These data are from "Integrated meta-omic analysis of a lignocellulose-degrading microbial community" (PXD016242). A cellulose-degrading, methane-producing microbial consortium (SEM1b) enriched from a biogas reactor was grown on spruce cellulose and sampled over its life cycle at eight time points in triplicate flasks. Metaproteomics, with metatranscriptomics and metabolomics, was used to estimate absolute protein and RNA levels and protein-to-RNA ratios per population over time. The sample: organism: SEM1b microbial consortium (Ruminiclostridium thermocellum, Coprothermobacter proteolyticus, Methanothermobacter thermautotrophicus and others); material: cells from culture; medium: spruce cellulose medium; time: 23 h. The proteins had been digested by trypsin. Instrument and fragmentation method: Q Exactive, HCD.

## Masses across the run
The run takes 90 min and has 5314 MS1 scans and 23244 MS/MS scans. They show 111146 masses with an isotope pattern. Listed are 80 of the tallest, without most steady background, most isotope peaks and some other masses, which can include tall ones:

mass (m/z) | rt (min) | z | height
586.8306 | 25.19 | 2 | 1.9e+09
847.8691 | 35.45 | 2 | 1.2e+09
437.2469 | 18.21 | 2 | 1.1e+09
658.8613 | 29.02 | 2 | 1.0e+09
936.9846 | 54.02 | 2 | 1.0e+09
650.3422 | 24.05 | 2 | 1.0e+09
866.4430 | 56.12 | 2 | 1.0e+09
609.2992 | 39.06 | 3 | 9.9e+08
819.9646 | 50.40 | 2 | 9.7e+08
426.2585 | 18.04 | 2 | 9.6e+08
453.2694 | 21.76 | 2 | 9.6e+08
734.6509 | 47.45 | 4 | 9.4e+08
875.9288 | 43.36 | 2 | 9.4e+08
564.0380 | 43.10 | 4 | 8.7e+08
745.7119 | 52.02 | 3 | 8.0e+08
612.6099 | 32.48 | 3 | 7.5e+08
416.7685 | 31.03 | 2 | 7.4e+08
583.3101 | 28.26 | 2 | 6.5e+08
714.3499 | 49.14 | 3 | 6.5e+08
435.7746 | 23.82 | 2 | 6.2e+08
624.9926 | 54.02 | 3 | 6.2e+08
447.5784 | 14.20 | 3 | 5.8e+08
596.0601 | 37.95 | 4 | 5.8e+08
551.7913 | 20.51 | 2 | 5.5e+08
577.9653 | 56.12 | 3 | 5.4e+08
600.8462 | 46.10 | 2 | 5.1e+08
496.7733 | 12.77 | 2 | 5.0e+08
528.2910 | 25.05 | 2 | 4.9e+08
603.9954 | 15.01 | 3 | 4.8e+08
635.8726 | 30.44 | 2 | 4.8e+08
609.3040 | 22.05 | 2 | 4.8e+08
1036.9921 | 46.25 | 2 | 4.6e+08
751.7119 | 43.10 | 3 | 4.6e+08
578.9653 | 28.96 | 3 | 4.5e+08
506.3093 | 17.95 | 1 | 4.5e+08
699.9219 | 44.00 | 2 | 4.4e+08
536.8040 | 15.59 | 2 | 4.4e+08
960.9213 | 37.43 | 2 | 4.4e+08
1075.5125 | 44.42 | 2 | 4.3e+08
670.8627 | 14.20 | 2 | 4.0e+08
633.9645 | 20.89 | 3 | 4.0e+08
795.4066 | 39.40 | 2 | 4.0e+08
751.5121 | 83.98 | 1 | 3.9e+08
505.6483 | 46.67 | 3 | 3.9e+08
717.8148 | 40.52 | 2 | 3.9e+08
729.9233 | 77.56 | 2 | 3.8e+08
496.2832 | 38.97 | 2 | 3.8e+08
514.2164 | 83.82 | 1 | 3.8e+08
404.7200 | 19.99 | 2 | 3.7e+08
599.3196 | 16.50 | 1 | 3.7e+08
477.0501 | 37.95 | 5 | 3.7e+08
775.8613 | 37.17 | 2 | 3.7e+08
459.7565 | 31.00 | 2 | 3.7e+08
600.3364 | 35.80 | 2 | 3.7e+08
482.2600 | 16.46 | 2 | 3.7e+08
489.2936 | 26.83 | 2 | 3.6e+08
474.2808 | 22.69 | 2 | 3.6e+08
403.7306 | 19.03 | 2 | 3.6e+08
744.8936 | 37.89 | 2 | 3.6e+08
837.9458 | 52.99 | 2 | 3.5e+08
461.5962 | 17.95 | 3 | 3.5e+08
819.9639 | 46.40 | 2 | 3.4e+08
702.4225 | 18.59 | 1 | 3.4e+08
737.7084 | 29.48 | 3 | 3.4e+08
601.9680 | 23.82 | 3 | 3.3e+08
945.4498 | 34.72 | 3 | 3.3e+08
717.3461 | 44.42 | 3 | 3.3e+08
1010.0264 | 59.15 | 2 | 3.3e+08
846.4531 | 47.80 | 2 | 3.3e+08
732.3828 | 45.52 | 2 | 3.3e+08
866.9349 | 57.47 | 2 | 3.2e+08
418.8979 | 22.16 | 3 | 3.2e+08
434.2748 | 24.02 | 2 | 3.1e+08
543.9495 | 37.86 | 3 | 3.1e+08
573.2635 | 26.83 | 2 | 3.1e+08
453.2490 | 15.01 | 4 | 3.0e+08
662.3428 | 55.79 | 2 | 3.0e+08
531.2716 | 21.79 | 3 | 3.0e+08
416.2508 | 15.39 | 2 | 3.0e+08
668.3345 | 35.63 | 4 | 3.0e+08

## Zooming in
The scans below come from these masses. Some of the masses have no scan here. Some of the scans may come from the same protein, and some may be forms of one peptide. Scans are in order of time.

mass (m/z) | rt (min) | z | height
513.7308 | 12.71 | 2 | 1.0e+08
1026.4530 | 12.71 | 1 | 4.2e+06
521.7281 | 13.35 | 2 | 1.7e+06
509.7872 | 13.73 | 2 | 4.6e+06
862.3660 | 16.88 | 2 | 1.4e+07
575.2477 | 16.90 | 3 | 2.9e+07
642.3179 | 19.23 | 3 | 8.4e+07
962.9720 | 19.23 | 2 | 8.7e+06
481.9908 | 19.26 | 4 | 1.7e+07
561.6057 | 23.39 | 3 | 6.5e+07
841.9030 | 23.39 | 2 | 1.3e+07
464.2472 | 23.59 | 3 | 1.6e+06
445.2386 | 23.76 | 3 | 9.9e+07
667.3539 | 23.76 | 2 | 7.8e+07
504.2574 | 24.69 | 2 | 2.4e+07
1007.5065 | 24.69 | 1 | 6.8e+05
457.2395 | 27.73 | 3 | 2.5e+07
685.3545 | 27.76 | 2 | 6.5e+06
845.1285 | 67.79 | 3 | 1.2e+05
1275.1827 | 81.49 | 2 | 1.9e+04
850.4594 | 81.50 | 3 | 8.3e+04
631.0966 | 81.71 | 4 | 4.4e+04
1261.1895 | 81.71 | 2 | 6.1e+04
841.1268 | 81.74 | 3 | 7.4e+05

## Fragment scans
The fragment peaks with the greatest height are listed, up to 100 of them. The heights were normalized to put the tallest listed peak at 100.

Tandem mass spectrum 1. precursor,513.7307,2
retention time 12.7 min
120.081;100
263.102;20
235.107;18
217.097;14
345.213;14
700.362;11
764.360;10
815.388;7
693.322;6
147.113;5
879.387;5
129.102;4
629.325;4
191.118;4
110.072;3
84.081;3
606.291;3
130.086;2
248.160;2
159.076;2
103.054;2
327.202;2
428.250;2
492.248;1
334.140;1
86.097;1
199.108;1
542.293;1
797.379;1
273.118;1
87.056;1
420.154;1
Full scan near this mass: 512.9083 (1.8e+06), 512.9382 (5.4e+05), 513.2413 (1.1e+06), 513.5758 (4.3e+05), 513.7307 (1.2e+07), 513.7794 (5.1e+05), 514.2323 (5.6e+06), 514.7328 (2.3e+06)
Annotated peaks:
84.081 immonium K-NH3
87.056 immonium N
120.081 immonium F
129.102 y1-H2O
130.086 y1-NH3
147.113 y1
159.076 internal AS
199.108 internal PT
235.107 a2
248.160 y2
263.102 b2
273.118 internal ASN
327.202 y3-H2O
334.140 b3
345.213 y3
420.154 internal ASNM[Oxidation]
428.250 y4-CH4SO
492.248 y4
542.293 y5-CH4SO
606.291 y5
629.325 y6-CH4SO
693.322 y6
700.362 y7-CH4SO
764.360 y7
815.388 y8-CH4SO
879.387 y8
Putative IDs:
1. FDASNM[Oxidation]PTK (firm, 99%)

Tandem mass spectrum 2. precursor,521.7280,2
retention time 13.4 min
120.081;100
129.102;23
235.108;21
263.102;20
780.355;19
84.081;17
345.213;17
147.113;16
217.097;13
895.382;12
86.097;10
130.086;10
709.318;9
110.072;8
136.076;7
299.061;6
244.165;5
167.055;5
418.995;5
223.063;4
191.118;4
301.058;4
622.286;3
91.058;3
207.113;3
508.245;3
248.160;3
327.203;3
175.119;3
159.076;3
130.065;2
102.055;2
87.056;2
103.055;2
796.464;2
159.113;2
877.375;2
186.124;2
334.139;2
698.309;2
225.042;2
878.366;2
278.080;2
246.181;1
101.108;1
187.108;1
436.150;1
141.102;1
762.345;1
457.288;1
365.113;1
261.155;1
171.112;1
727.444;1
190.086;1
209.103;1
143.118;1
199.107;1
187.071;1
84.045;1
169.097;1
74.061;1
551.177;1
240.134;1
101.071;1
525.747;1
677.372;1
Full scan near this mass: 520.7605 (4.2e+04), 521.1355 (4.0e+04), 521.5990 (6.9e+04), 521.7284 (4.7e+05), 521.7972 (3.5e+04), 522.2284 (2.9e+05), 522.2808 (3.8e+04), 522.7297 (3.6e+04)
Relative to scan 1, this peptide measures about 15.99 Da heavier. Recurring here: that scan's b2, b3, y1, y2 and y3. Shifted by that mass: that scan's y4 to 508.245, y5 to 622.286, y6 to 709.318, y7 to 780.355, y8 to 895.382.
Annotated peaks:
74.061 immonium T
84.081 immonium K-NH3
87.056 immonium N
101.108 immonium K
120.081 immonium F
129.102 y1-H2O
130.086 y1-NH3
147.113 y1
159.076 internal AS
171.112 internal PT-CO
187.071 internal DA
199.107 internal PT
235.108 a2
248.160 y2
263.102 b2
278.080 internal NM[Dioxidation]
327.203 y3-H2O
334.139 b3
345.213 y3
365.113 internal SNM[Dioxidation]
436.150 internal ASNM[Dioxidation]
508.245 y4
622.286 y5
709.318 y6
762.345 y7-H2O
780.355 y7
877.375 y8-H2O
895.382 y8
Putative IDs:
1. FDASNM[Dioxidation]PTK (good, 90%)

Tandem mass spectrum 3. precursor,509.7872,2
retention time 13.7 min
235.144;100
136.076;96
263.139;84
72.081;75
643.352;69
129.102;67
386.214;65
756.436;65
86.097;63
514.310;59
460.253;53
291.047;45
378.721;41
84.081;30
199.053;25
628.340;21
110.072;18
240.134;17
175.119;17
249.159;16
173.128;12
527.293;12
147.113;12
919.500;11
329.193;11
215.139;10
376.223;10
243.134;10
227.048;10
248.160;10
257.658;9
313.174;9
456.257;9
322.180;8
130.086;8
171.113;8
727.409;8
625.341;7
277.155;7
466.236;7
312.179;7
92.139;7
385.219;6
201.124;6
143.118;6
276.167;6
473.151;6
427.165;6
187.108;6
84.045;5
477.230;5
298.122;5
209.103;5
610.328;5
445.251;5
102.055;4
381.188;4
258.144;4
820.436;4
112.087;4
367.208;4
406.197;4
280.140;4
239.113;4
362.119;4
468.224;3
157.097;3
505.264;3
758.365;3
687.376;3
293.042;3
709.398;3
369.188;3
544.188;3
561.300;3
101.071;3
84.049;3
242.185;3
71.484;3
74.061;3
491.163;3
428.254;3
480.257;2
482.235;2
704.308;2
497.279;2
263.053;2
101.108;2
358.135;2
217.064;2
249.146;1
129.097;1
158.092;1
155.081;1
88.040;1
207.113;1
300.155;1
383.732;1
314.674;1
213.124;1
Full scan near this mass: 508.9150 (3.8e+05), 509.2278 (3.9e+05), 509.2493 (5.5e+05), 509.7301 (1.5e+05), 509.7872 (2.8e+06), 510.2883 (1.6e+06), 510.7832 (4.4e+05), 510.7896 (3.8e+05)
Annotated peaks:
72.081 immonium V
84.045 immonium E-H2O
84.081 immonium K-NH3
86.097 immonium L/I
101.108 immonium K
102.055 immonium E
112.087 immonium R-NH3
136.076 immonium Y
155.081 internal GP
158.092 y1-NH3
175.119 y1
215.139 internal IE-CO
235.144 a2
240.134 internal EK-H2O
243.134 internal IE
249.146 y5-NH3++
249.159 internal YI-CO
257.658 y5++
258.144 internal EK
263.139 b2
277.155 internal YI
313.174 y6-H2O++
322.180 y6++
329.193 y3
369.188 y4-NH3
376.223 b3
378.721 y7++
385.219 b7-H2O++
386.214 y4
406.197 internal YIE
428.254 internal IEKG
460.253 y8++
497.279 y5-NH3
505.264 b4
514.310 y5
625.341 y6-H2O
643.352 y6
756.436 y7
919.500 y8
Putative IDs:
1. VYIEKGPGR (firm, 99%)

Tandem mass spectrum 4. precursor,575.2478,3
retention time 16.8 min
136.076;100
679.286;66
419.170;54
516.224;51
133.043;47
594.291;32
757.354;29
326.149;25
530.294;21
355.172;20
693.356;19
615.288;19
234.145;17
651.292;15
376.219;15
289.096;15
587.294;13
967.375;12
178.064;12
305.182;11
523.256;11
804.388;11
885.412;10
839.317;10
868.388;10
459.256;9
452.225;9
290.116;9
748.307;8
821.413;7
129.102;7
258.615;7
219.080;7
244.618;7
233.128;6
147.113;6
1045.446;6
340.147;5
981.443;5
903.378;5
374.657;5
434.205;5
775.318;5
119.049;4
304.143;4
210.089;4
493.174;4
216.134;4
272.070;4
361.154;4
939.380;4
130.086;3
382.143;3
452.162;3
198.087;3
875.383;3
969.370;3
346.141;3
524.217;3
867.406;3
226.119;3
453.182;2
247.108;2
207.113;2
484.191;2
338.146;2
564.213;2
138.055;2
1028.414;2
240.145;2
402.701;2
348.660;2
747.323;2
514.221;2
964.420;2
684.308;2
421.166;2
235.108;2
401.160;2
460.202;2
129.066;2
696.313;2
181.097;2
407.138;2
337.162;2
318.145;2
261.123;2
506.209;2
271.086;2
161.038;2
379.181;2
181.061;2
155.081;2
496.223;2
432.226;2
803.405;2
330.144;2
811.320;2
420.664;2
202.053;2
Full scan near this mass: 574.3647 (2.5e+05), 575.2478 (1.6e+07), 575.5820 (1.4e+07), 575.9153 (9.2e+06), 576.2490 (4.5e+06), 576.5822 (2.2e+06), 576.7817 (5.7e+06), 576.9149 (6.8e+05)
Annotated peaks:
129.102 y1-H2O
130.086 y1-NH3
133.043 immonium C(cam)
136.076 immonium Y
147.113 y1
207.113 internal YA-CO
210.089 b3++
216.134 y2-H2O
219.080 internal AM[Oxidation]
233.128 internal PY-CO
234.145 y2
235.108 internal YA
240.145 b2-CH4SO
258.615 b4++
261.123 internal PY
289.096 internal C[Carbamidomethyl]Q
290.116 internal AM[Oxidation]A
304.143 b2
305.182 y3
340.147 b5++
355.172 b3-CH4SO
361.154 internal AM[Oxidation]AA
376.219 y4
379.181 y7++
382.143 internal YAM[Oxidation]
401.160 b3-H2O
419.170 b3
434.205 y8-H2O++
452.162 internal YC[Carbamidomethyl]Q
452.225 b4-CH4SO
453.182 internal YAM[Oxidation]A
459.256 y5-CH4SO
484.191 b7++
514.221 y9-H2O++
516.224 b4
523.256 y5
530.294 y6-CH4SO
594.291 y6
615.288 b5-CH4SO
651.292 a5
679.286 b5
693.356 y7-CH4SO
757.354 y7
775.318 b6-CH4SO
811.320 a6
821.413 y8-CH4SO
839.317 b6
867.406 y8-H2O
868.388 y8-NH3
885.412 y8
903.378 b7-CH4SO
939.380 a7
967.375 b7
981.443 y9-CH4SO
1028.414 y9-NH3
1045.446 y9
Putative IDs:
1. RM[Oxidation]DPYC[Carbamidomethyl]QYAM[Oxidation]AASK (firm, 99%)

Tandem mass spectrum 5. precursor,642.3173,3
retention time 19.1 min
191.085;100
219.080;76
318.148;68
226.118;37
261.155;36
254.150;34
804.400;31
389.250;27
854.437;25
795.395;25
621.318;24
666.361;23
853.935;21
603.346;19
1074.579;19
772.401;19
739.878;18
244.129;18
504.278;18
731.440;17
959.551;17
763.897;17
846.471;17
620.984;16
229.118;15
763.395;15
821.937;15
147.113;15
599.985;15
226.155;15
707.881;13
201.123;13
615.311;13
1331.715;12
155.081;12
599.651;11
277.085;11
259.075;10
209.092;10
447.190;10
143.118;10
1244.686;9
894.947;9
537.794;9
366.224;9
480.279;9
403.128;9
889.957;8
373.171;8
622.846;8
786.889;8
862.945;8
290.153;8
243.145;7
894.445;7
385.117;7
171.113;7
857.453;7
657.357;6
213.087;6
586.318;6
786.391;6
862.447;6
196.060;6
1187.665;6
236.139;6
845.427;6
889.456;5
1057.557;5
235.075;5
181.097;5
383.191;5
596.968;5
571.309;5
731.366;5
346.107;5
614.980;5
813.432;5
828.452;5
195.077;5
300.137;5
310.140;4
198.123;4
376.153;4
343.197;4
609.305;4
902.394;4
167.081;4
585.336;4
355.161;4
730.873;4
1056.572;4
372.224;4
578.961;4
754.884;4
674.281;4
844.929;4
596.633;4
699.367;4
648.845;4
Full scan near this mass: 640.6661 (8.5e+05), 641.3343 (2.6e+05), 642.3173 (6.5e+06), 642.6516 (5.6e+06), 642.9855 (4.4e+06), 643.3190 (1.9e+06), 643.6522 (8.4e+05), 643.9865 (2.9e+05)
Annotated peaks:
143.118 internal AV-CO
147.113 y1
155.081 b2-CH4SO
171.113 internal AV
191.085 a2
201.123 internal VE-CO
219.080 b2
229.118 internal VE
235.075 internal M[Oxidation]S
243.145 y2-H2O
244.129 y2-NH3
254.150 b3-CH4SO
259.075 internal EM[Oxidation]-H2O
261.155 y2
277.085 internal EM[Oxidation]
290.153 a3
300.137 b3-H2O
318.148 b3
343.197 internal DKV
366.224 y6++
372.224 y3-NH3
373.171 internal SGLD
376.153 internal VEM[Oxidation]
383.191 b4-CH4SO
389.250 y3
447.190 b4
480.279 y8++
504.278 y4
537.794 y9++
585.336 y5-H2O
586.318 y5-NH3
603.346 y5
620.984 precursor-CH4SO+++
621.318 precursor-CH4SO+++ iso1
622.846 y11++
657.357 y12-H2O++
666.361 y12++
674.281 b7-CH4SO
707.881 y13-CH4SO++
730.873 y13-H2O++
731.366 y13-NH3++
731.440 y6
739.878 y13++
772.401 y14-CH4SO++
795.395 y14-H2O++
804.400 y14++
821.937 y15-CH4SO++
828.452 y7-H2O
844.929 y15-H2O++
845.427 y15-NH3++
846.471 y7
853.935 y15++
854.437 y15++ iso1
857.453 y16-CH4SO++
889.456 y16++
889.957 y16++ iso1
902.394 b9-CH4SO
959.551 y8
1056.572 y9-H2O
1057.557 y9-NH3
1074.579 y9
1187.665 y10
1244.686 y11
1331.715 y12
Putative IDs:
1. M[Oxidation]AVEM[Oxidation]SGLDLDKVDKNK (firm, 99%)

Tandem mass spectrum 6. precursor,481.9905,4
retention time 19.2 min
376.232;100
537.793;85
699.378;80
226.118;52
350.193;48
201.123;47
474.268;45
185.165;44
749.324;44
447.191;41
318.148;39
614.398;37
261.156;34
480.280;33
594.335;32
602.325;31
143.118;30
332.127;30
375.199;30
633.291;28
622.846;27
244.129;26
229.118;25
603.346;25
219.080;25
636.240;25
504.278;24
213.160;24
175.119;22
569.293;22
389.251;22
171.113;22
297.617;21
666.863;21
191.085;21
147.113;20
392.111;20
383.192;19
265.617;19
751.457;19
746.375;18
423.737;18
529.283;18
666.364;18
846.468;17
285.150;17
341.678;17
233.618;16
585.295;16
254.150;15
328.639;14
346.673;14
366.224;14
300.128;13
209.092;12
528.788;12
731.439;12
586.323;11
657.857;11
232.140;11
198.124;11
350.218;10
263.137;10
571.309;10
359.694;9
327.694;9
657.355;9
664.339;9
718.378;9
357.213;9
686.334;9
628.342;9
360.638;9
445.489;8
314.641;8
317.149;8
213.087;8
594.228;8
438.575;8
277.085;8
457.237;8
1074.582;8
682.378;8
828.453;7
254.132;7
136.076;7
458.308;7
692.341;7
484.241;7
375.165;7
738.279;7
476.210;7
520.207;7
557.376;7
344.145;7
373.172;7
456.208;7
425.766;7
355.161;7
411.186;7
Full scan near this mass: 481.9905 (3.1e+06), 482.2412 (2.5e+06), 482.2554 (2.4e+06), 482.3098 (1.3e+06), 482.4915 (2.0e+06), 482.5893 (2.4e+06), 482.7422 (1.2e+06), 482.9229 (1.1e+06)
The same neutral mass as scan 5, in a different charge state and at about the same time. Recurring here: that scan's y6, y6++, y7, y8++, y9, y9++, y11++ and y12++.
Annotated peaks:
147.113 y1
191.085 a2
219.080 b2
244.129 y2-NH3
254.150 b3-CH4SO
261.156 y2
318.148 b3
344.145 internal DLD
357.213 internal LDK
366.224 y6++
373.172 internal SGLD
383.192 b4-CH4SO
389.251 y3
423.737 y7++
447.191 b4
457.237 internal VDKN
480.280 y8++
504.278 y4
528.788 y9-H2O++
529.283 y9-NH3++
537.793 y9++
586.323 y5-NH3
594.228 b5
594.335 y10++
603.346 y5
622.846 y11++
657.355 y12-H2O++
657.857 y12-H2O++ iso1
666.364 y12++
666.863 y12++ iso1
731.439 y6
738.279 b7
828.453 y7-H2O
846.468 y7
1074.582 y9
Putative IDs:
1. M[Oxidation]AVEM[Oxidation]SGLDLDKVDKNK (firm, 99%)

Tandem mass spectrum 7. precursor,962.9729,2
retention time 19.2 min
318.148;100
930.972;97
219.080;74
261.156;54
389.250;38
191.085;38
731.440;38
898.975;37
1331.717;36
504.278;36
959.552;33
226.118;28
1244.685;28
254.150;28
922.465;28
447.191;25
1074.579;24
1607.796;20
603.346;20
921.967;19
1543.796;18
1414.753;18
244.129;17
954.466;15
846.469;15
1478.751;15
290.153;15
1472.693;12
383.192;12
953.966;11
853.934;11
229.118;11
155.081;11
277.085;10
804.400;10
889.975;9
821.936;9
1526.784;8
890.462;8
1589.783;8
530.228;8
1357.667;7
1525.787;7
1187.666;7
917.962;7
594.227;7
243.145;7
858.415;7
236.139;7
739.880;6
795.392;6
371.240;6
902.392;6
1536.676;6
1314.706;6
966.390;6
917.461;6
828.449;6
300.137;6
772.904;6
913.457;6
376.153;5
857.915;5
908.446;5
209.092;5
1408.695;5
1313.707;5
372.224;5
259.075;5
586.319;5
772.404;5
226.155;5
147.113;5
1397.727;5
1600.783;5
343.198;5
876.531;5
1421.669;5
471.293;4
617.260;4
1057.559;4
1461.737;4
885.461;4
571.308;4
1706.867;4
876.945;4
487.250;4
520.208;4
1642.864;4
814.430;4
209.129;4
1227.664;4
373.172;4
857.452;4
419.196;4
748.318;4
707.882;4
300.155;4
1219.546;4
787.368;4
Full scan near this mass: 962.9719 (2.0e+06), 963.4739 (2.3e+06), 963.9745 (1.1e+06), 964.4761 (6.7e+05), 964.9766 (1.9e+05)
Same neutral mass as scan 5, in a different charge state and at about the same time. Recurring here: that scan's y8, y9, y10, y11, y12, y13++, y14++ and y15++.
Annotated peaks:
147.113 y1
155.081 b2-CH4SO
191.085 a2
219.080 b2
229.118 internal VE
243.145 y2-H2O
244.129 y2-NH3
254.150 b3-CH4SO
259.075 internal EM[Oxidation]-H2O
261.156 y2
277.085 internal EM[Oxidation]
290.153 a3
300.137 b3-H2O
300.155 internal AVE
318.148 b3
343.198 internal DKV
371.240 y3-H2O
372.224 y3-NH3
373.172 internal SGLD
376.153 internal VEM[Oxidation]
383.192 b4-CH4SO
389.250 y3
419.196 a4
447.191 b4
471.293 internal KVDK
487.250 y4-NH3
504.278 y4
530.228 b5-CH4SO
586.319 y5-NH3
594.227 b5
603.346 y5
617.260 b6-CH4SO
707.882 y13-CH4SO++
731.440 y6
739.880 y13++
772.404 y14-CH4SO++
772.904 y14-CH4SO++ iso1
787.368 b8-CH4SO
795.392 y14-H2O++
804.400 y14++
821.936 y15-CH4SO++
846.469 y7
853.934 y15++
902.392 b9-CH4SO
930.972 precursor-CH4SO++
953.966 precursor-H2O++
954.466 precursor-NH3++
959.552 y8
966.390 b9
1057.559 y9-NH3
1074.579 y9
1187.666 y10
1227.664 y11-NH3
1244.685 y11
1313.707 y12-H2O
1314.706 y12-H2O iso1
1331.717 y12
1357.667 b13-CH4SO
1414.753 y13-CH4SO
1421.669 b13
1461.737 y13-NH3
1472.693 b14-CH4SO
1478.751 y13
1543.796 y14-CH4SO
1589.783 y14-H2O
1600.783 b15-CH4SO
1607.796 y14
1642.864 y15-CH4SO
1706.867 y15
Putative IDs:
1. M[Oxidation]AVEM[Oxidation]SGLDLDKVDKNK (firm, 99%)

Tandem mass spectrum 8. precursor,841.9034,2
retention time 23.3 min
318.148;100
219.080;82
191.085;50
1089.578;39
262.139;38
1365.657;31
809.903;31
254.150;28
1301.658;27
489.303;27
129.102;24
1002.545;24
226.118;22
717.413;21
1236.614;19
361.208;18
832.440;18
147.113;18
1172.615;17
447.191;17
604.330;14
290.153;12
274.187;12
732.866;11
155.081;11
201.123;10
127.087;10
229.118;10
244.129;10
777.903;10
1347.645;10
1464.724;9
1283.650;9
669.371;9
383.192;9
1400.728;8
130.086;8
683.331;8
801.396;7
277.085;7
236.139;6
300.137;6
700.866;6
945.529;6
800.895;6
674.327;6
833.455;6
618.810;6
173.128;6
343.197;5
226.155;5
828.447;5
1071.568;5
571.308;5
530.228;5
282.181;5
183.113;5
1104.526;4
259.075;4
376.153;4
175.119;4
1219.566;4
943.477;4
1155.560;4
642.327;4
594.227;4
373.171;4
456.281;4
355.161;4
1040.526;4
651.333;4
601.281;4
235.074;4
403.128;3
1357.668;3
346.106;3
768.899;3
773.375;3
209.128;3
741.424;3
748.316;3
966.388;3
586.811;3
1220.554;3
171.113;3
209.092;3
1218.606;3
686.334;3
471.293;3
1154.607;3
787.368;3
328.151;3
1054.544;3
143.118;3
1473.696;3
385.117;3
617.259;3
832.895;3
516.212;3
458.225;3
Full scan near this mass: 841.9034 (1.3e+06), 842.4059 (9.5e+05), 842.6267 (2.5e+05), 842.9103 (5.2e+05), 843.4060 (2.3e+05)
Against scan 5, the neutral mass is about 242.14 Da lighter. The peaks in common include that scan's b2, b3, b4 and y1. Shifted by that mass: scan 5's y4 to 262.139 (y2 here), y5 to 361.208 (y3 here), y6 to 489.303 (y4 here), y7 to 604.330 (y5 here), y8 to 717.413 (y6 here).
Annotated peaks:
129.102 y1-H2O
130.086 y1-NH3
143.118 internal AV-CO
147.113 y1
155.081 b2-CH4SO
171.113 internal AV
191.085 a2
201.123 internal VE-CO
219.080 b2
229.118 internal VE
235.074 internal M[Oxidation]S
244.129 y2-H2O
254.150 b3-CH4SO
259.075 internal EM[Oxidation]-H2O
262.139 y2
277.085 internal EM[Oxidation]
290.153 a3
300.137 b3-H2O
318.148 b3
343.197 y3-H2O
361.208 y3
373.171 internal SGLD
376.153 internal VEM[Oxidation]
383.192 b4-CH4SO
447.191 b4
456.281 internal LDKV
458.225 internal DKVD
471.293 y4-H2O
489.303 y4
530.228 b5-CH4SO
586.811 y11-CH4SO++
594.227 b5
604.330 y5
617.259 b6-CH4SO
618.810 y11++
651.333 y12-CH4SO++
674.327 y12-H2O++
683.331 y12++
700.866 y13-CH4SO++
717.413 y6
732.866 y13++
787.368 b8-CH4SO
809.903 precursor-CH4SO++
832.440 y7
832.895 precursor-H2O++
945.529 y8
966.388 b9
1002.545 y9
1071.568 y10-H2O
1089.578 y10
1172.615 y11-CH4SO
1218.606 y11-H2O
1236.614 y11
1301.658 y12-CH4SO
1347.645 y12-H2O
1357.668 b13-CH4SO
1365.657 y12
1400.728 y13-CH4SO
1464.724 y13
Putative IDs:
1. M[Oxidation]AVEM[Oxidation]SGLDLDKVDK (firm, 99%)

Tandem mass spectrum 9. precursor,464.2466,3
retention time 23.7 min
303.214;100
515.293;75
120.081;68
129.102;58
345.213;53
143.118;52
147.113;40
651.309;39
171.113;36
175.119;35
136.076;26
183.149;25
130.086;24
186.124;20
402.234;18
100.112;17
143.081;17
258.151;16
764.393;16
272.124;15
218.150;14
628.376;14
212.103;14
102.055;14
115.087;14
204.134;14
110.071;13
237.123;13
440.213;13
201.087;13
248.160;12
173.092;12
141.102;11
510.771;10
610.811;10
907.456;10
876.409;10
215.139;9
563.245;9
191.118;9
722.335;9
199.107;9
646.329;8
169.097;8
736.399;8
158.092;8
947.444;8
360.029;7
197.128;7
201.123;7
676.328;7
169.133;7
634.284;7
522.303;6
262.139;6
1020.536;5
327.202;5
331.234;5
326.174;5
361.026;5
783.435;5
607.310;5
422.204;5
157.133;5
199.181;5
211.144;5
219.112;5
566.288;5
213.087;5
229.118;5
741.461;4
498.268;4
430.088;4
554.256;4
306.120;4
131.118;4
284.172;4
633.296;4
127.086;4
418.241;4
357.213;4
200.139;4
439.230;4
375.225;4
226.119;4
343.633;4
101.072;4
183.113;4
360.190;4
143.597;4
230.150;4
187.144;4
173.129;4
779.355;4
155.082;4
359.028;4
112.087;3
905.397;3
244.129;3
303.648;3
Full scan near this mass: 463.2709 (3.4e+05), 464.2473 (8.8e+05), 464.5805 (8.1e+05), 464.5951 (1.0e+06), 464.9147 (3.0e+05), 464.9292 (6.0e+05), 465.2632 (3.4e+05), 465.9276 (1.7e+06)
Annotated peaks:
102.055 immonium E
120.081 immonium F
129.102 y1-H2O
130.086 y1-NH3
143.118 a2
147.113 y1
171.113 b2
230.150 y2-H2O
248.160 y2
272.124 internal AAE
327.202 y3-H2O
345.213 y3
510.771 y8++
563.245 internal K[Carbamidomethyl]DFD
566.288 y9-H2O++
607.310 y5
610.811 y10++
646.329 y11++
722.335 y6
907.456 y7
1020.536 y8
Putative IDs:
1. VAAEIK[Carbamidomethyl]DFDPTK (fair, 70%)
2. another sequence or form (speculative, 30%)

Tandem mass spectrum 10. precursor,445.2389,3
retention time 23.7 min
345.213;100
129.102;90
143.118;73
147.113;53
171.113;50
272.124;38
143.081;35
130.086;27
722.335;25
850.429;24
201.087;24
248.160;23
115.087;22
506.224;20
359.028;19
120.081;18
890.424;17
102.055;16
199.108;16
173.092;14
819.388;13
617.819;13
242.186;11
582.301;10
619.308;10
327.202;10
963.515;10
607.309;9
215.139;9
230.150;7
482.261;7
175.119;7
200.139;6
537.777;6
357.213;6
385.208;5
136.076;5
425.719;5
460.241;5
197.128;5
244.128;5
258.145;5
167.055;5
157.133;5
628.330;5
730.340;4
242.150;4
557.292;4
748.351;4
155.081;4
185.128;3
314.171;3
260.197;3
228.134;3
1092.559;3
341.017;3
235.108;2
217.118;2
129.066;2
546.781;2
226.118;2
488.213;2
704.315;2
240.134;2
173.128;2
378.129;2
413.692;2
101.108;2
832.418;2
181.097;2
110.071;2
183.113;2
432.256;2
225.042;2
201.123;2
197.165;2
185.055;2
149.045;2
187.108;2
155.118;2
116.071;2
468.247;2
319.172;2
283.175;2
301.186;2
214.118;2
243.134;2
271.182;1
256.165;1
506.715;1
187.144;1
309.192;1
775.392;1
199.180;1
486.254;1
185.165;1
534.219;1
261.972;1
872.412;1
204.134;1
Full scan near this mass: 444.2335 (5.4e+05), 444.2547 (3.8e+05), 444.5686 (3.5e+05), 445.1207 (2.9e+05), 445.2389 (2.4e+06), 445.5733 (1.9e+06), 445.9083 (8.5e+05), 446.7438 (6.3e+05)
Annotated peaks:
101.108 immonium K
102.055 immonium E
115.087 internal AA-CO
116.071 y2-NH3++
120.081 immonium F
129.102 y1-H2O
130.086 y1-NH3
143.081 internal AA
143.118 a2
147.113 y1
171.113 b2
173.092 internal AE-CO
181.097 internal PT-H2O
199.108 internal PT
201.087 internal AE
215.139 internal EI-CO
230.150 y2-H2O
242.150 b3
242.186 internal IK
243.134 internal EI
244.128 internal KD
248.160 y2
272.124 internal AAE
314.171 internal AEI
327.202 y3-H2O
345.213 y3
357.213 internal IKD
378.129 internal DFD
385.208 internal AAEI
425.719 y7++
460.241 y4
482.261 y8++
486.254 internal EIKD
506.224 internal KDFD
537.777 y9-H2O++
546.781 y9++
582.301 y10++
607.309 y5
617.819 y11++
722.335 y6
832.418 y7-H2O
850.429 y7
963.515 y8
1092.559 y9
Putative IDs:
1. VAAEIKDFDPTK (firm, 99%)

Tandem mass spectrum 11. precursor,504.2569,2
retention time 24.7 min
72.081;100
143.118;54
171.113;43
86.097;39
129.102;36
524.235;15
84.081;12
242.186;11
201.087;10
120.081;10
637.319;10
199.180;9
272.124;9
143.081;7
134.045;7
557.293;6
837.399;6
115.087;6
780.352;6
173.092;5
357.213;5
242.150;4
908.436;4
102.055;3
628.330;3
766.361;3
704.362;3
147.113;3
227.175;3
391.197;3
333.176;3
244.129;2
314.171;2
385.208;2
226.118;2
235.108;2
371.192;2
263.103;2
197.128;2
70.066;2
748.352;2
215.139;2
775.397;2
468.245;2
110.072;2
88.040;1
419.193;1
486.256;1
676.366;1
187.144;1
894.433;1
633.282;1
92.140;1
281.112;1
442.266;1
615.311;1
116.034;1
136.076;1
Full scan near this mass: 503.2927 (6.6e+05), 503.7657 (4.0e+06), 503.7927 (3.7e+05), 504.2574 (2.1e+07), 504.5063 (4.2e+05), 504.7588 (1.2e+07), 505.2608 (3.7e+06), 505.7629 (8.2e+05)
Relative to scan 10, the neutral mass is about 326.20 Da lighter. The peaks in common include scan 10's b2 and b3. Moved by the same mass: scan 10's y4 to 134.045 (y1 here), y5 to 281.112 (y2 here), y7 to 524.235 (y4 here), y8 to 637.319 (y5 here), y9 to 766.361 (y6 here).
Annotated peaks:
72.081 immonium V
84.081 immonium K-NH3
86.097 immonium L/I
88.040 immonium D
102.055 immonium E
115.087 internal AA-CO
116.034 y1-H2O
120.081 immonium F
134.045 y1
143.081 internal AA
143.118 a2
171.113 b2
173.092 internal AE-CO
201.087 internal AE
242.150 b3
242.186 internal IK
244.129 internal KD
263.103 y2-H2O
272.124 internal AAE
281.112 y2
314.171 internal AEI
357.213 internal IKD
371.192 b4
385.208 internal AAEI
391.197 internal KDF
442.266 internal AEIK
486.256 internal EIKD
524.235 y4
637.319 y5
748.352 y6-H2O
766.361 y6
837.399 y7
908.436 y8
Putative IDs:
1. VAAEIKDFD (firm, 99%)

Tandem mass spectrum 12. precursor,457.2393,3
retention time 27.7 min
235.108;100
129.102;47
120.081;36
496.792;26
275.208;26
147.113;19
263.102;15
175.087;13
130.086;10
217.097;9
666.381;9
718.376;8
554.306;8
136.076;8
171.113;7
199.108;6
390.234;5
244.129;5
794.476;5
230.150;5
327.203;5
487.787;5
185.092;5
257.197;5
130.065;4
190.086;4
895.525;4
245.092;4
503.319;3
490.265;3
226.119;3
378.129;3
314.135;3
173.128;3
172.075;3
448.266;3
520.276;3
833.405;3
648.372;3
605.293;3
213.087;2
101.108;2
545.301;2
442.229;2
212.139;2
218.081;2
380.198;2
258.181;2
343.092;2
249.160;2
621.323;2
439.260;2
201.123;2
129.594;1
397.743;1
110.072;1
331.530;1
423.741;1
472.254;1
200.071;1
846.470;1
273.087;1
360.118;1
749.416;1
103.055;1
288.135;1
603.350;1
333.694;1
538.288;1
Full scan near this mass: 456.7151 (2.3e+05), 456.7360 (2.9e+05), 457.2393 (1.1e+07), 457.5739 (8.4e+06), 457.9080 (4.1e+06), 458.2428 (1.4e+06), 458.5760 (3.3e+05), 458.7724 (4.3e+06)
Annotated peaks:
101.108 immonium K
120.081 immonium F
129.102 y1-H2O
129.594 y2-NH3++
130.086 y1-NH3
136.076 immonium Y
147.113 y1
171.113 internal PT-CO
185.092 internal DP-CO
199.108 internal PT
212.139 internal TK-H2O
213.087 internal DP
230.150 internal TK
235.108 a2
244.129 internal DK
245.092 b2-H2O
257.197 y2-H2O
258.181 y2-NH3
263.102 b2
275.208 y2
314.135 internal DPT
327.203 internal PTK
331.530 y8+++
333.694 y5++
360.118 b3-H2O
378.129 b3
390.234 y3
397.743 y6++
439.260 y7-H2O++
442.229 internal DPTK
448.266 y7++
487.787 y8-H2O++
490.265 internal PTKY
496.792 y8++
503.319 y4
520.276 internal KYID
545.301 y9-H2O++
554.306 y9++
603.350 internal PTKYI
648.372 y5-H2O
666.381 y5
718.376 internal PTKYID
794.476 y6
895.525 y7
Putative IDs:
1. DFDPTKYIDKK (firm, 99%)

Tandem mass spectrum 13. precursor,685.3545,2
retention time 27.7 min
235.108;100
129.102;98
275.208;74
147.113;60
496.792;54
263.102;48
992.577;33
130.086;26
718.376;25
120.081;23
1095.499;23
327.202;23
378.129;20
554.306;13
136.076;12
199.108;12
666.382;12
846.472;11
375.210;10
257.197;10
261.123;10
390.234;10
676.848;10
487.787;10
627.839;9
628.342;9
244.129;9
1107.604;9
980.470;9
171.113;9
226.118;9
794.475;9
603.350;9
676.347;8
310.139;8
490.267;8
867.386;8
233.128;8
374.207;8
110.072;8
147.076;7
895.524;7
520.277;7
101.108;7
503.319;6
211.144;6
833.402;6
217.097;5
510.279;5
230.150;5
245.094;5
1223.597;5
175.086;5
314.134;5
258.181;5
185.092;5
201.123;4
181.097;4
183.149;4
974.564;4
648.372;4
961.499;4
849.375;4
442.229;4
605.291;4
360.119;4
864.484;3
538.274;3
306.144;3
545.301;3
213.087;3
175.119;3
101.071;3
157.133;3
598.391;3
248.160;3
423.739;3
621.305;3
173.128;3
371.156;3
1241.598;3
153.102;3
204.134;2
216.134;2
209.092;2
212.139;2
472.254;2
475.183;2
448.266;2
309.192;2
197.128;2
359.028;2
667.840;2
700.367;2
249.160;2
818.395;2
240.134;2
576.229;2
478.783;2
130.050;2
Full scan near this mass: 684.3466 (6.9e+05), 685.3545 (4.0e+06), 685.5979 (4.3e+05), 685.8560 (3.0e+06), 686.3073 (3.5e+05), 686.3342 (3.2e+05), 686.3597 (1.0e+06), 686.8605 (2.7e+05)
Same neutral mass as scan 12, in a different charge state and at about the same time. Shared peaks include scan 12's y3, y4, y5, y6, y7, y7++, y8++ and y9++.
Annotated peaks:
101.108 immonium K
120.081 immonium F
129.102 y1-H2O
130.086 y1-NH3
136.076 immonium Y
147.113 y1
171.113 internal PT-CO
181.097 internal PT-H2O
185.092 internal DP-CO
199.108 internal PT
212.139 internal TK-H2O
213.087 internal DP
216.134 internal DK-CO
230.150 internal TK
235.108 a2
244.129 internal DK
245.094 b2-H2O
257.197 y2-H2O
258.181 y2-NH3
263.102 b2
275.208 y2
309.192 internal PTK-H2O
314.134 internal DPT
327.202 internal PTK
360.119 b3-H2O
378.129 b3
390.234 y3
442.229 internal DPTK
448.266 y7++
475.183 b4
487.787 y8-H2O++
490.267 internal PTKY
496.792 y8++
503.319 y4
520.277 internal KYID
545.301 y9-H2O++
554.306 y9++
576.229 b5
603.350 internal PTKYI
627.839 y10++
628.342 y10++ iso1
648.372 y5-H2O
666.382 y5
676.347 precursor-H2O++
676.848 precursor-H2O++ iso1
718.376 internal PTKYID
794.475 y6
849.375 b7-H2O
867.386 b7
895.524 y7
974.564 y8-H2O
980.470 b8
992.577 y8
1095.499 b9
1107.604 y9
1223.597 b10
Putative IDs:
1. DFDPTKYIDKK (firm, 99%)

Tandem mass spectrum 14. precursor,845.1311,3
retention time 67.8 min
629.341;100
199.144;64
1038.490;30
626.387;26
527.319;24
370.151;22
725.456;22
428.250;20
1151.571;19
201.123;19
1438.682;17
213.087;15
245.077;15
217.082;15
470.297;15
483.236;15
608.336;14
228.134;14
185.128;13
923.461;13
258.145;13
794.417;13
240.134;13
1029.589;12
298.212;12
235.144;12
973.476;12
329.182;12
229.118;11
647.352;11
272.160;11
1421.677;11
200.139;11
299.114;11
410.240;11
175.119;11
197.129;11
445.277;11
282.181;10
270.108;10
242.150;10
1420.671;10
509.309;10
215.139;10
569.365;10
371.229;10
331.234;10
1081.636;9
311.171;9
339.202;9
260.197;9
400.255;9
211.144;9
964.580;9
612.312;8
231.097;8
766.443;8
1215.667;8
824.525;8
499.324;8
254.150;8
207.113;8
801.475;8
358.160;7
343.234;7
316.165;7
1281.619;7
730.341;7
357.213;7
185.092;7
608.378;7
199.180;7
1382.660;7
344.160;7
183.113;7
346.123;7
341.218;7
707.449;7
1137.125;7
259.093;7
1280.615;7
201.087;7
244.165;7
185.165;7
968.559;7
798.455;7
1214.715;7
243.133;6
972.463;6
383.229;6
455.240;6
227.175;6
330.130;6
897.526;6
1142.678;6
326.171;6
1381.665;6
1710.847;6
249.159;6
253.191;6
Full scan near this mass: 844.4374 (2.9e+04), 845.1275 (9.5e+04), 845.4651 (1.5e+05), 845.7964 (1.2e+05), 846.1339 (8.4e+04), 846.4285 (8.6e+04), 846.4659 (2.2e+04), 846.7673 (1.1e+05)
Annotated peaks:
199.144 b2
228.134 internal GLG
240.134 internal VTG-H2O
242.150 internal ALG
254.150 internal TGL-H2O
258.145 internal VTG
260.197 y2
272.160 internal TGL
298.212 b3
329.182 internal TGLG
331.234 y3
357.213 internal VVTG
358.160 internal EID
371.229 internal VTGL
428.250 y4-NH3
445.277 y4
569.365 b6
608.378 b7-H2O
626.387 b7
647.352 y5
707.449 b8-H2O
725.456 b8
794.417 y6
824.525 b9
923.461 y7
964.580 b11-H2O
1038.490 y8
1151.571 y9
1280.615 y10
1281.619 y10 iso1
1381.665 y11
1382.660 y11 iso1
1420.671 y12-H2O
1421.677 y12-H2O iso1
1438.682 y12
Putative IDs:
1. VVVTGLGVVSALGTEIDEFW[Oxidation]NAIK (good, 90%)

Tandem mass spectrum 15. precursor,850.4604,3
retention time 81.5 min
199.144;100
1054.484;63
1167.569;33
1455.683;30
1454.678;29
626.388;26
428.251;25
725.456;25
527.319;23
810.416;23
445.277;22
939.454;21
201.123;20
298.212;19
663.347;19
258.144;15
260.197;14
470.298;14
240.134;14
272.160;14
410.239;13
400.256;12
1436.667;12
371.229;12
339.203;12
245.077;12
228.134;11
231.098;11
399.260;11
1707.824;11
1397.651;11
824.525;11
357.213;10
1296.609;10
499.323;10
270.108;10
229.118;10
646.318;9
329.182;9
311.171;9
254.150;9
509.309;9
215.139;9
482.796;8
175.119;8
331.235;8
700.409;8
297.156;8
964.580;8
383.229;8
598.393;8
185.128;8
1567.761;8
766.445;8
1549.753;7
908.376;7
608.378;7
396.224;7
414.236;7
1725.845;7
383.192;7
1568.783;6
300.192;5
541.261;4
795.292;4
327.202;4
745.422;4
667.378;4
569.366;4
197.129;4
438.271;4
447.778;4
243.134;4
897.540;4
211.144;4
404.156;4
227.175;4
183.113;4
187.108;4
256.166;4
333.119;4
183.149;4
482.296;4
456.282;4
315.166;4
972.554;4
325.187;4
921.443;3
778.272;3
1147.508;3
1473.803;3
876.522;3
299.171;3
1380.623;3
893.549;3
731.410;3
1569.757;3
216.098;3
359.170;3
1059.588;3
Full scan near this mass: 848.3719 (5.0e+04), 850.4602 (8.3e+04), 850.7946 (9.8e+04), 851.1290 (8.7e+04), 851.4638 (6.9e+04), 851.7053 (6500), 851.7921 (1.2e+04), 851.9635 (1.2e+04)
Against scan 14, the neutral mass is about 15.99 Da heavier. Shared peaks include scan 14's b3, b6, b7, b8, b9, y2, y3 and y4. Shifted by that mass: that scan's y5 to 663.347, y6 to 810.416, y7 to 939.454, y8 to 1054.484, y9 to 1167.569.
Annotated peaks:
183.113 internal VT-H2O
185.128 internal AL
187.108 internal VS
199.144 b2
201.123 internal VT
215.139 internal EI-CO
228.134 internal GLG
229.118 internal ID
231.098 internal TE
240.134 internal VTG-H2O
243.134 internal EI
245.077 internal DE
254.150 internal TGL-H2O
256.166 internal GVV
258.144 internal VTG
260.197 y2
272.160 internal TGL
298.212 b3
299.171 internal NAI
300.192 internal VVT
327.202 internal GLGV
329.182 internal TGLG
331.235 y3
333.119 internal W[Dioxidation]N
357.213 internal VVTG
371.229 internal VTGL
399.260 b4
404.156 internal W[Dioxidation]NA
428.251 y4-NH3
438.271 b5-H2O
445.277 y4
456.282 b5
569.366 b6
598.393 a7
608.378 b7-H2O
626.388 b7
646.318 y5-NH3
663.347 y5
725.456 b8
810.416 y6
824.525 b9
893.549 b10-H2O
921.443 y7-H2O
939.454 y7
964.580 b11-H2O
1054.484 y8
1167.569 y9
1296.609 y10
1380.623 y11-NH3
1397.651 y11
1436.667 y12-H2O
1454.678 y12
1455.683 y12 iso1
1549.753 y13-H2O
1567.761 y13
1707.824 y15-H2O
1725.845 y15
Putative IDs:
1. VVVTGLGVVSALGTEIDEFW[Dioxidation]NAIK (good, 90%)

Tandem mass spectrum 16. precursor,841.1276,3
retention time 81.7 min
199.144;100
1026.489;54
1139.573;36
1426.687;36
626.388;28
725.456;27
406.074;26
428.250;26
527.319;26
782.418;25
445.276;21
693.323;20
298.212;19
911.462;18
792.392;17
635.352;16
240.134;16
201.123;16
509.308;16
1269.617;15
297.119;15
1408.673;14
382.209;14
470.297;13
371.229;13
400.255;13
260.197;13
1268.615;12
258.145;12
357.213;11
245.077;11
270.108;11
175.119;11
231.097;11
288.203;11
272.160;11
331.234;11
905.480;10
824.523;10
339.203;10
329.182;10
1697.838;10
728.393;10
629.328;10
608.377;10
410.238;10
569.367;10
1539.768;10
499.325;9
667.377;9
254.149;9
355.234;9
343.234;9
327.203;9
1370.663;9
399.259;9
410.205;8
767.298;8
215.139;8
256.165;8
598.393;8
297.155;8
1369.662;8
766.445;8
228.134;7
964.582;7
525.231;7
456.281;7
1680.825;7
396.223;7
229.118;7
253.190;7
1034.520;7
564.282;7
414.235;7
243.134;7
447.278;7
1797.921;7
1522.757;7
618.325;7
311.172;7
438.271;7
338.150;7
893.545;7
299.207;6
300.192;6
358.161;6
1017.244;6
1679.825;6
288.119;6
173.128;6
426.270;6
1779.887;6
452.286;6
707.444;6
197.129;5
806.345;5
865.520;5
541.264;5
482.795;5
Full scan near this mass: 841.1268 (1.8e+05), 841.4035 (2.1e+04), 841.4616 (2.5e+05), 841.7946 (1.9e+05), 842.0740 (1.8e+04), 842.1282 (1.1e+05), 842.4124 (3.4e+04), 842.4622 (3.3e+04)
Compared with scan 14, the neutral mass is about 12.01 Da lighter. Recurring here: scan 14's b3, b6, b7, b8, b9, y2, y3 and y4. Shifted by that mass: scan 14's y5 to 635.352, y6 to 782.418, y7 to 911.462, y8 to 1026.489, y9 to 1139.573.
Annotated peaks:
173.128 internal VT-CO
199.144 b2
201.123 internal VT
215.139 internal EI-CO
228.134 internal GLG
229.118 internal ID
231.097 internal TE
240.134 internal VTG-H2O
243.134 internal EI
245.077 internal DE
254.149 internal TGL-H2O
256.165 internal GVV
258.145 internal VTG
260.197 y2
270.108 internal GTE-H2O
272.160 internal TGL
288.119 internal GTE
298.212 b3
300.192 internal VVT
327.203 internal GLGV
329.182 internal TGLG
331.234 y3
338.150 internal FW[Trp->Kynurenin]
357.213 internal VVTG
358.161 internal EID
371.229 internal VTGL
399.259 b4
428.250 y4-NH3
438.271 b5-H2O
445.276 y4
456.281 b5
569.367 b6
598.393 a7
608.377 b7-H2O
618.325 y5-NH3
626.388 b7
635.352 y5
707.444 b8-H2O
725.456 b8
782.418 y6
824.523 b9
893.545 b10-H2O
911.462 y7
964.582 b11-H2O
1026.489 y8
1139.573 y9
1268.615 y10
1269.617 y10 iso1
1369.662 y11
1370.663 y11 iso1
1408.673 y12-H2O
1426.687 y12
1539.768 y13
1679.825 y15-H2O
1680.825 y15-NH3
1697.838 y15
1779.887 y16-NH3
Putative IDs:
1. VVVTGLGVVSALGTEIDEFW[Trp->Kynurenin]NAIK (good, 90%)

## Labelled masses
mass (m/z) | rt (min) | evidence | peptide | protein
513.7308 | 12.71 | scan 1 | FDASNM[Oxidation]PTK | 3-oxoacyl-[acyl-carrier-protein] synthase 2 (A3DDY7)
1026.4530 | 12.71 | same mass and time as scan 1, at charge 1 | FDASNM[Oxidation]PTK | 3-oxoacyl-[acyl-carrier-protein] synthase 2 (A3DDY7)
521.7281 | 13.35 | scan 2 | FDASNM[Dioxidation]PTK | 3-oxoacyl-[acyl-carrier-protein] synthase 2 (A3DDY7)
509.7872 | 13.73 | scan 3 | VYIEKGPGR | 3-oxoacyl-[acyl-carrier-protein] synthase 2 (A3DDY7)
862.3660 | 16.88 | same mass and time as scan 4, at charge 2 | RM[Oxidation]DPYC[Carbamidomethyl]QYAM[Oxidation]AASK | 3-oxoacyl-[acyl-carrier-protein] synthase 2 (A3DDY7)
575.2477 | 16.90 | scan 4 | RM[Oxidation]DPYC[Carbamidomethyl]QYAM[Oxidation]AASK | 3-oxoacyl-[acyl-carrier-protein] synthase 2 (A3DDY7)
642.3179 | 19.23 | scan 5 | M[Oxidation]AVEM[Oxidation]SGLDLDKVDKNK | 3-oxoacyl-[acyl-carrier-protein] synthase 2 (A3DDY7)
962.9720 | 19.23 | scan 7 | M[Oxidation]AVEM[Oxidation]SGLDLDKVDKNK | 3-oxoacyl-[acyl-carrier-protein] synthase 2 (A3DDY7)
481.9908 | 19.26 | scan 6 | M[Oxidation]AVEM[Oxidation]SGLDLDKVDKNK | 3-oxoacyl-[acyl-carrier-protein] synthase 2 (A3DDY7)
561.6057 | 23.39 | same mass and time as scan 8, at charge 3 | M[Oxidation]AVEM[Oxidation]SGLDLDKVDK | 3-oxoacyl-[acyl-carrier-protein] synthase 2 (A3DDY7)
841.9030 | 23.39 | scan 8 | M[Oxidation]AVEM[Oxidation]SGLDLDKVDK | 3-oxoacyl-[acyl-carrier-protein] synthase 2 (A3DDY7)
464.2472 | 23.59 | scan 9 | VAAEIK[Carbamidomethyl]DFDPTK (uncertain) | 3-oxoacyl-[acyl-carrier-protein] synthase 2 (A3DDY7), if the peptide is right
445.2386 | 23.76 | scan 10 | VAAEIKDFDPTK | 3-oxoacyl-[acyl-carrier-protein] synthase 2 (A3DDY7)
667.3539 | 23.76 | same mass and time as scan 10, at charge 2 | VAAEIKDFDPTK | 3-oxoacyl-[acyl-carrier-protein] synthase 2 (A3DDY7)
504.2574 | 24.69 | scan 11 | VAAEIKDFD | 3-oxoacyl-[acyl-carrier-protein] synthase 2 (A3DDY7)
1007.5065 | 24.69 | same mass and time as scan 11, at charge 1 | VAAEIKDFD | 3-oxoacyl-[acyl-carrier-protein] synthase 2 (A3DDY7)
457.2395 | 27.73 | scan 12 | DFDPTKYIDKK | 3-oxoacyl-[acyl-carrier-protein] synthase 2 (A3DDY7)
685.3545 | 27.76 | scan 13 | DFDPTKYIDKK | 3-oxoacyl-[acyl-carrier-protein] synthase 2 (A3DDY7)
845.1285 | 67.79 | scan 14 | VVVTGLGVVSALGTEIDEFW[Oxidation]NAIK | 3-oxoacyl-[acyl-carrier-protein] synthase 2 (A3DDY7)
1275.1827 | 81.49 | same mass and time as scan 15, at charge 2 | VVVTGLGVVSALGTEIDEFW[Dioxidation]NAIK | 3-oxoacyl-[acyl-carrier-protein] synthase 2 (A3DDY7)
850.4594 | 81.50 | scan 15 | VVVTGLGVVSALGTEIDEFW[Dioxidation]NAIK | 3-oxoacyl-[acyl-carrier-protein] synthase 2 (A3DDY7)
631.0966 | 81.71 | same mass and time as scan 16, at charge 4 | VVVTGLGVVSALGTEIDEFW[Trp->Kynurenin]NAIK | 3-oxoacyl-[acyl-carrier-protein] synthase 2 (A3DDY7)
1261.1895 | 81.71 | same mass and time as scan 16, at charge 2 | VVVTGLGVVSALGTEIDEFW[Trp->Kynurenin]NAIK | 3-oxoacyl-[acyl-carrier-protein] synthase 2 (A3DDY7)
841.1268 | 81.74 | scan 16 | VVVTGLGVVSALGTEIDEFW[Trp->Kynurenin]NAIK | 3-oxoacyl-[acyl-carrier-protein] synthase 2 (A3DDY7)

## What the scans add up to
- Scans 1, 2, 3, 4, 5, 6, 7, 8, 10, 11, 12, 13, 14, 15 and 16: 9 peptides of 3-oxoacyl-[acyl-carrier-protein] synthase 2 (Cthe_0932, A3DDY7, Acetivibrio thermocellus). These scans cover residues 5-28, 40-65, 69-99 and 120-128 of its 411 residues. Scan 9 may belong here too.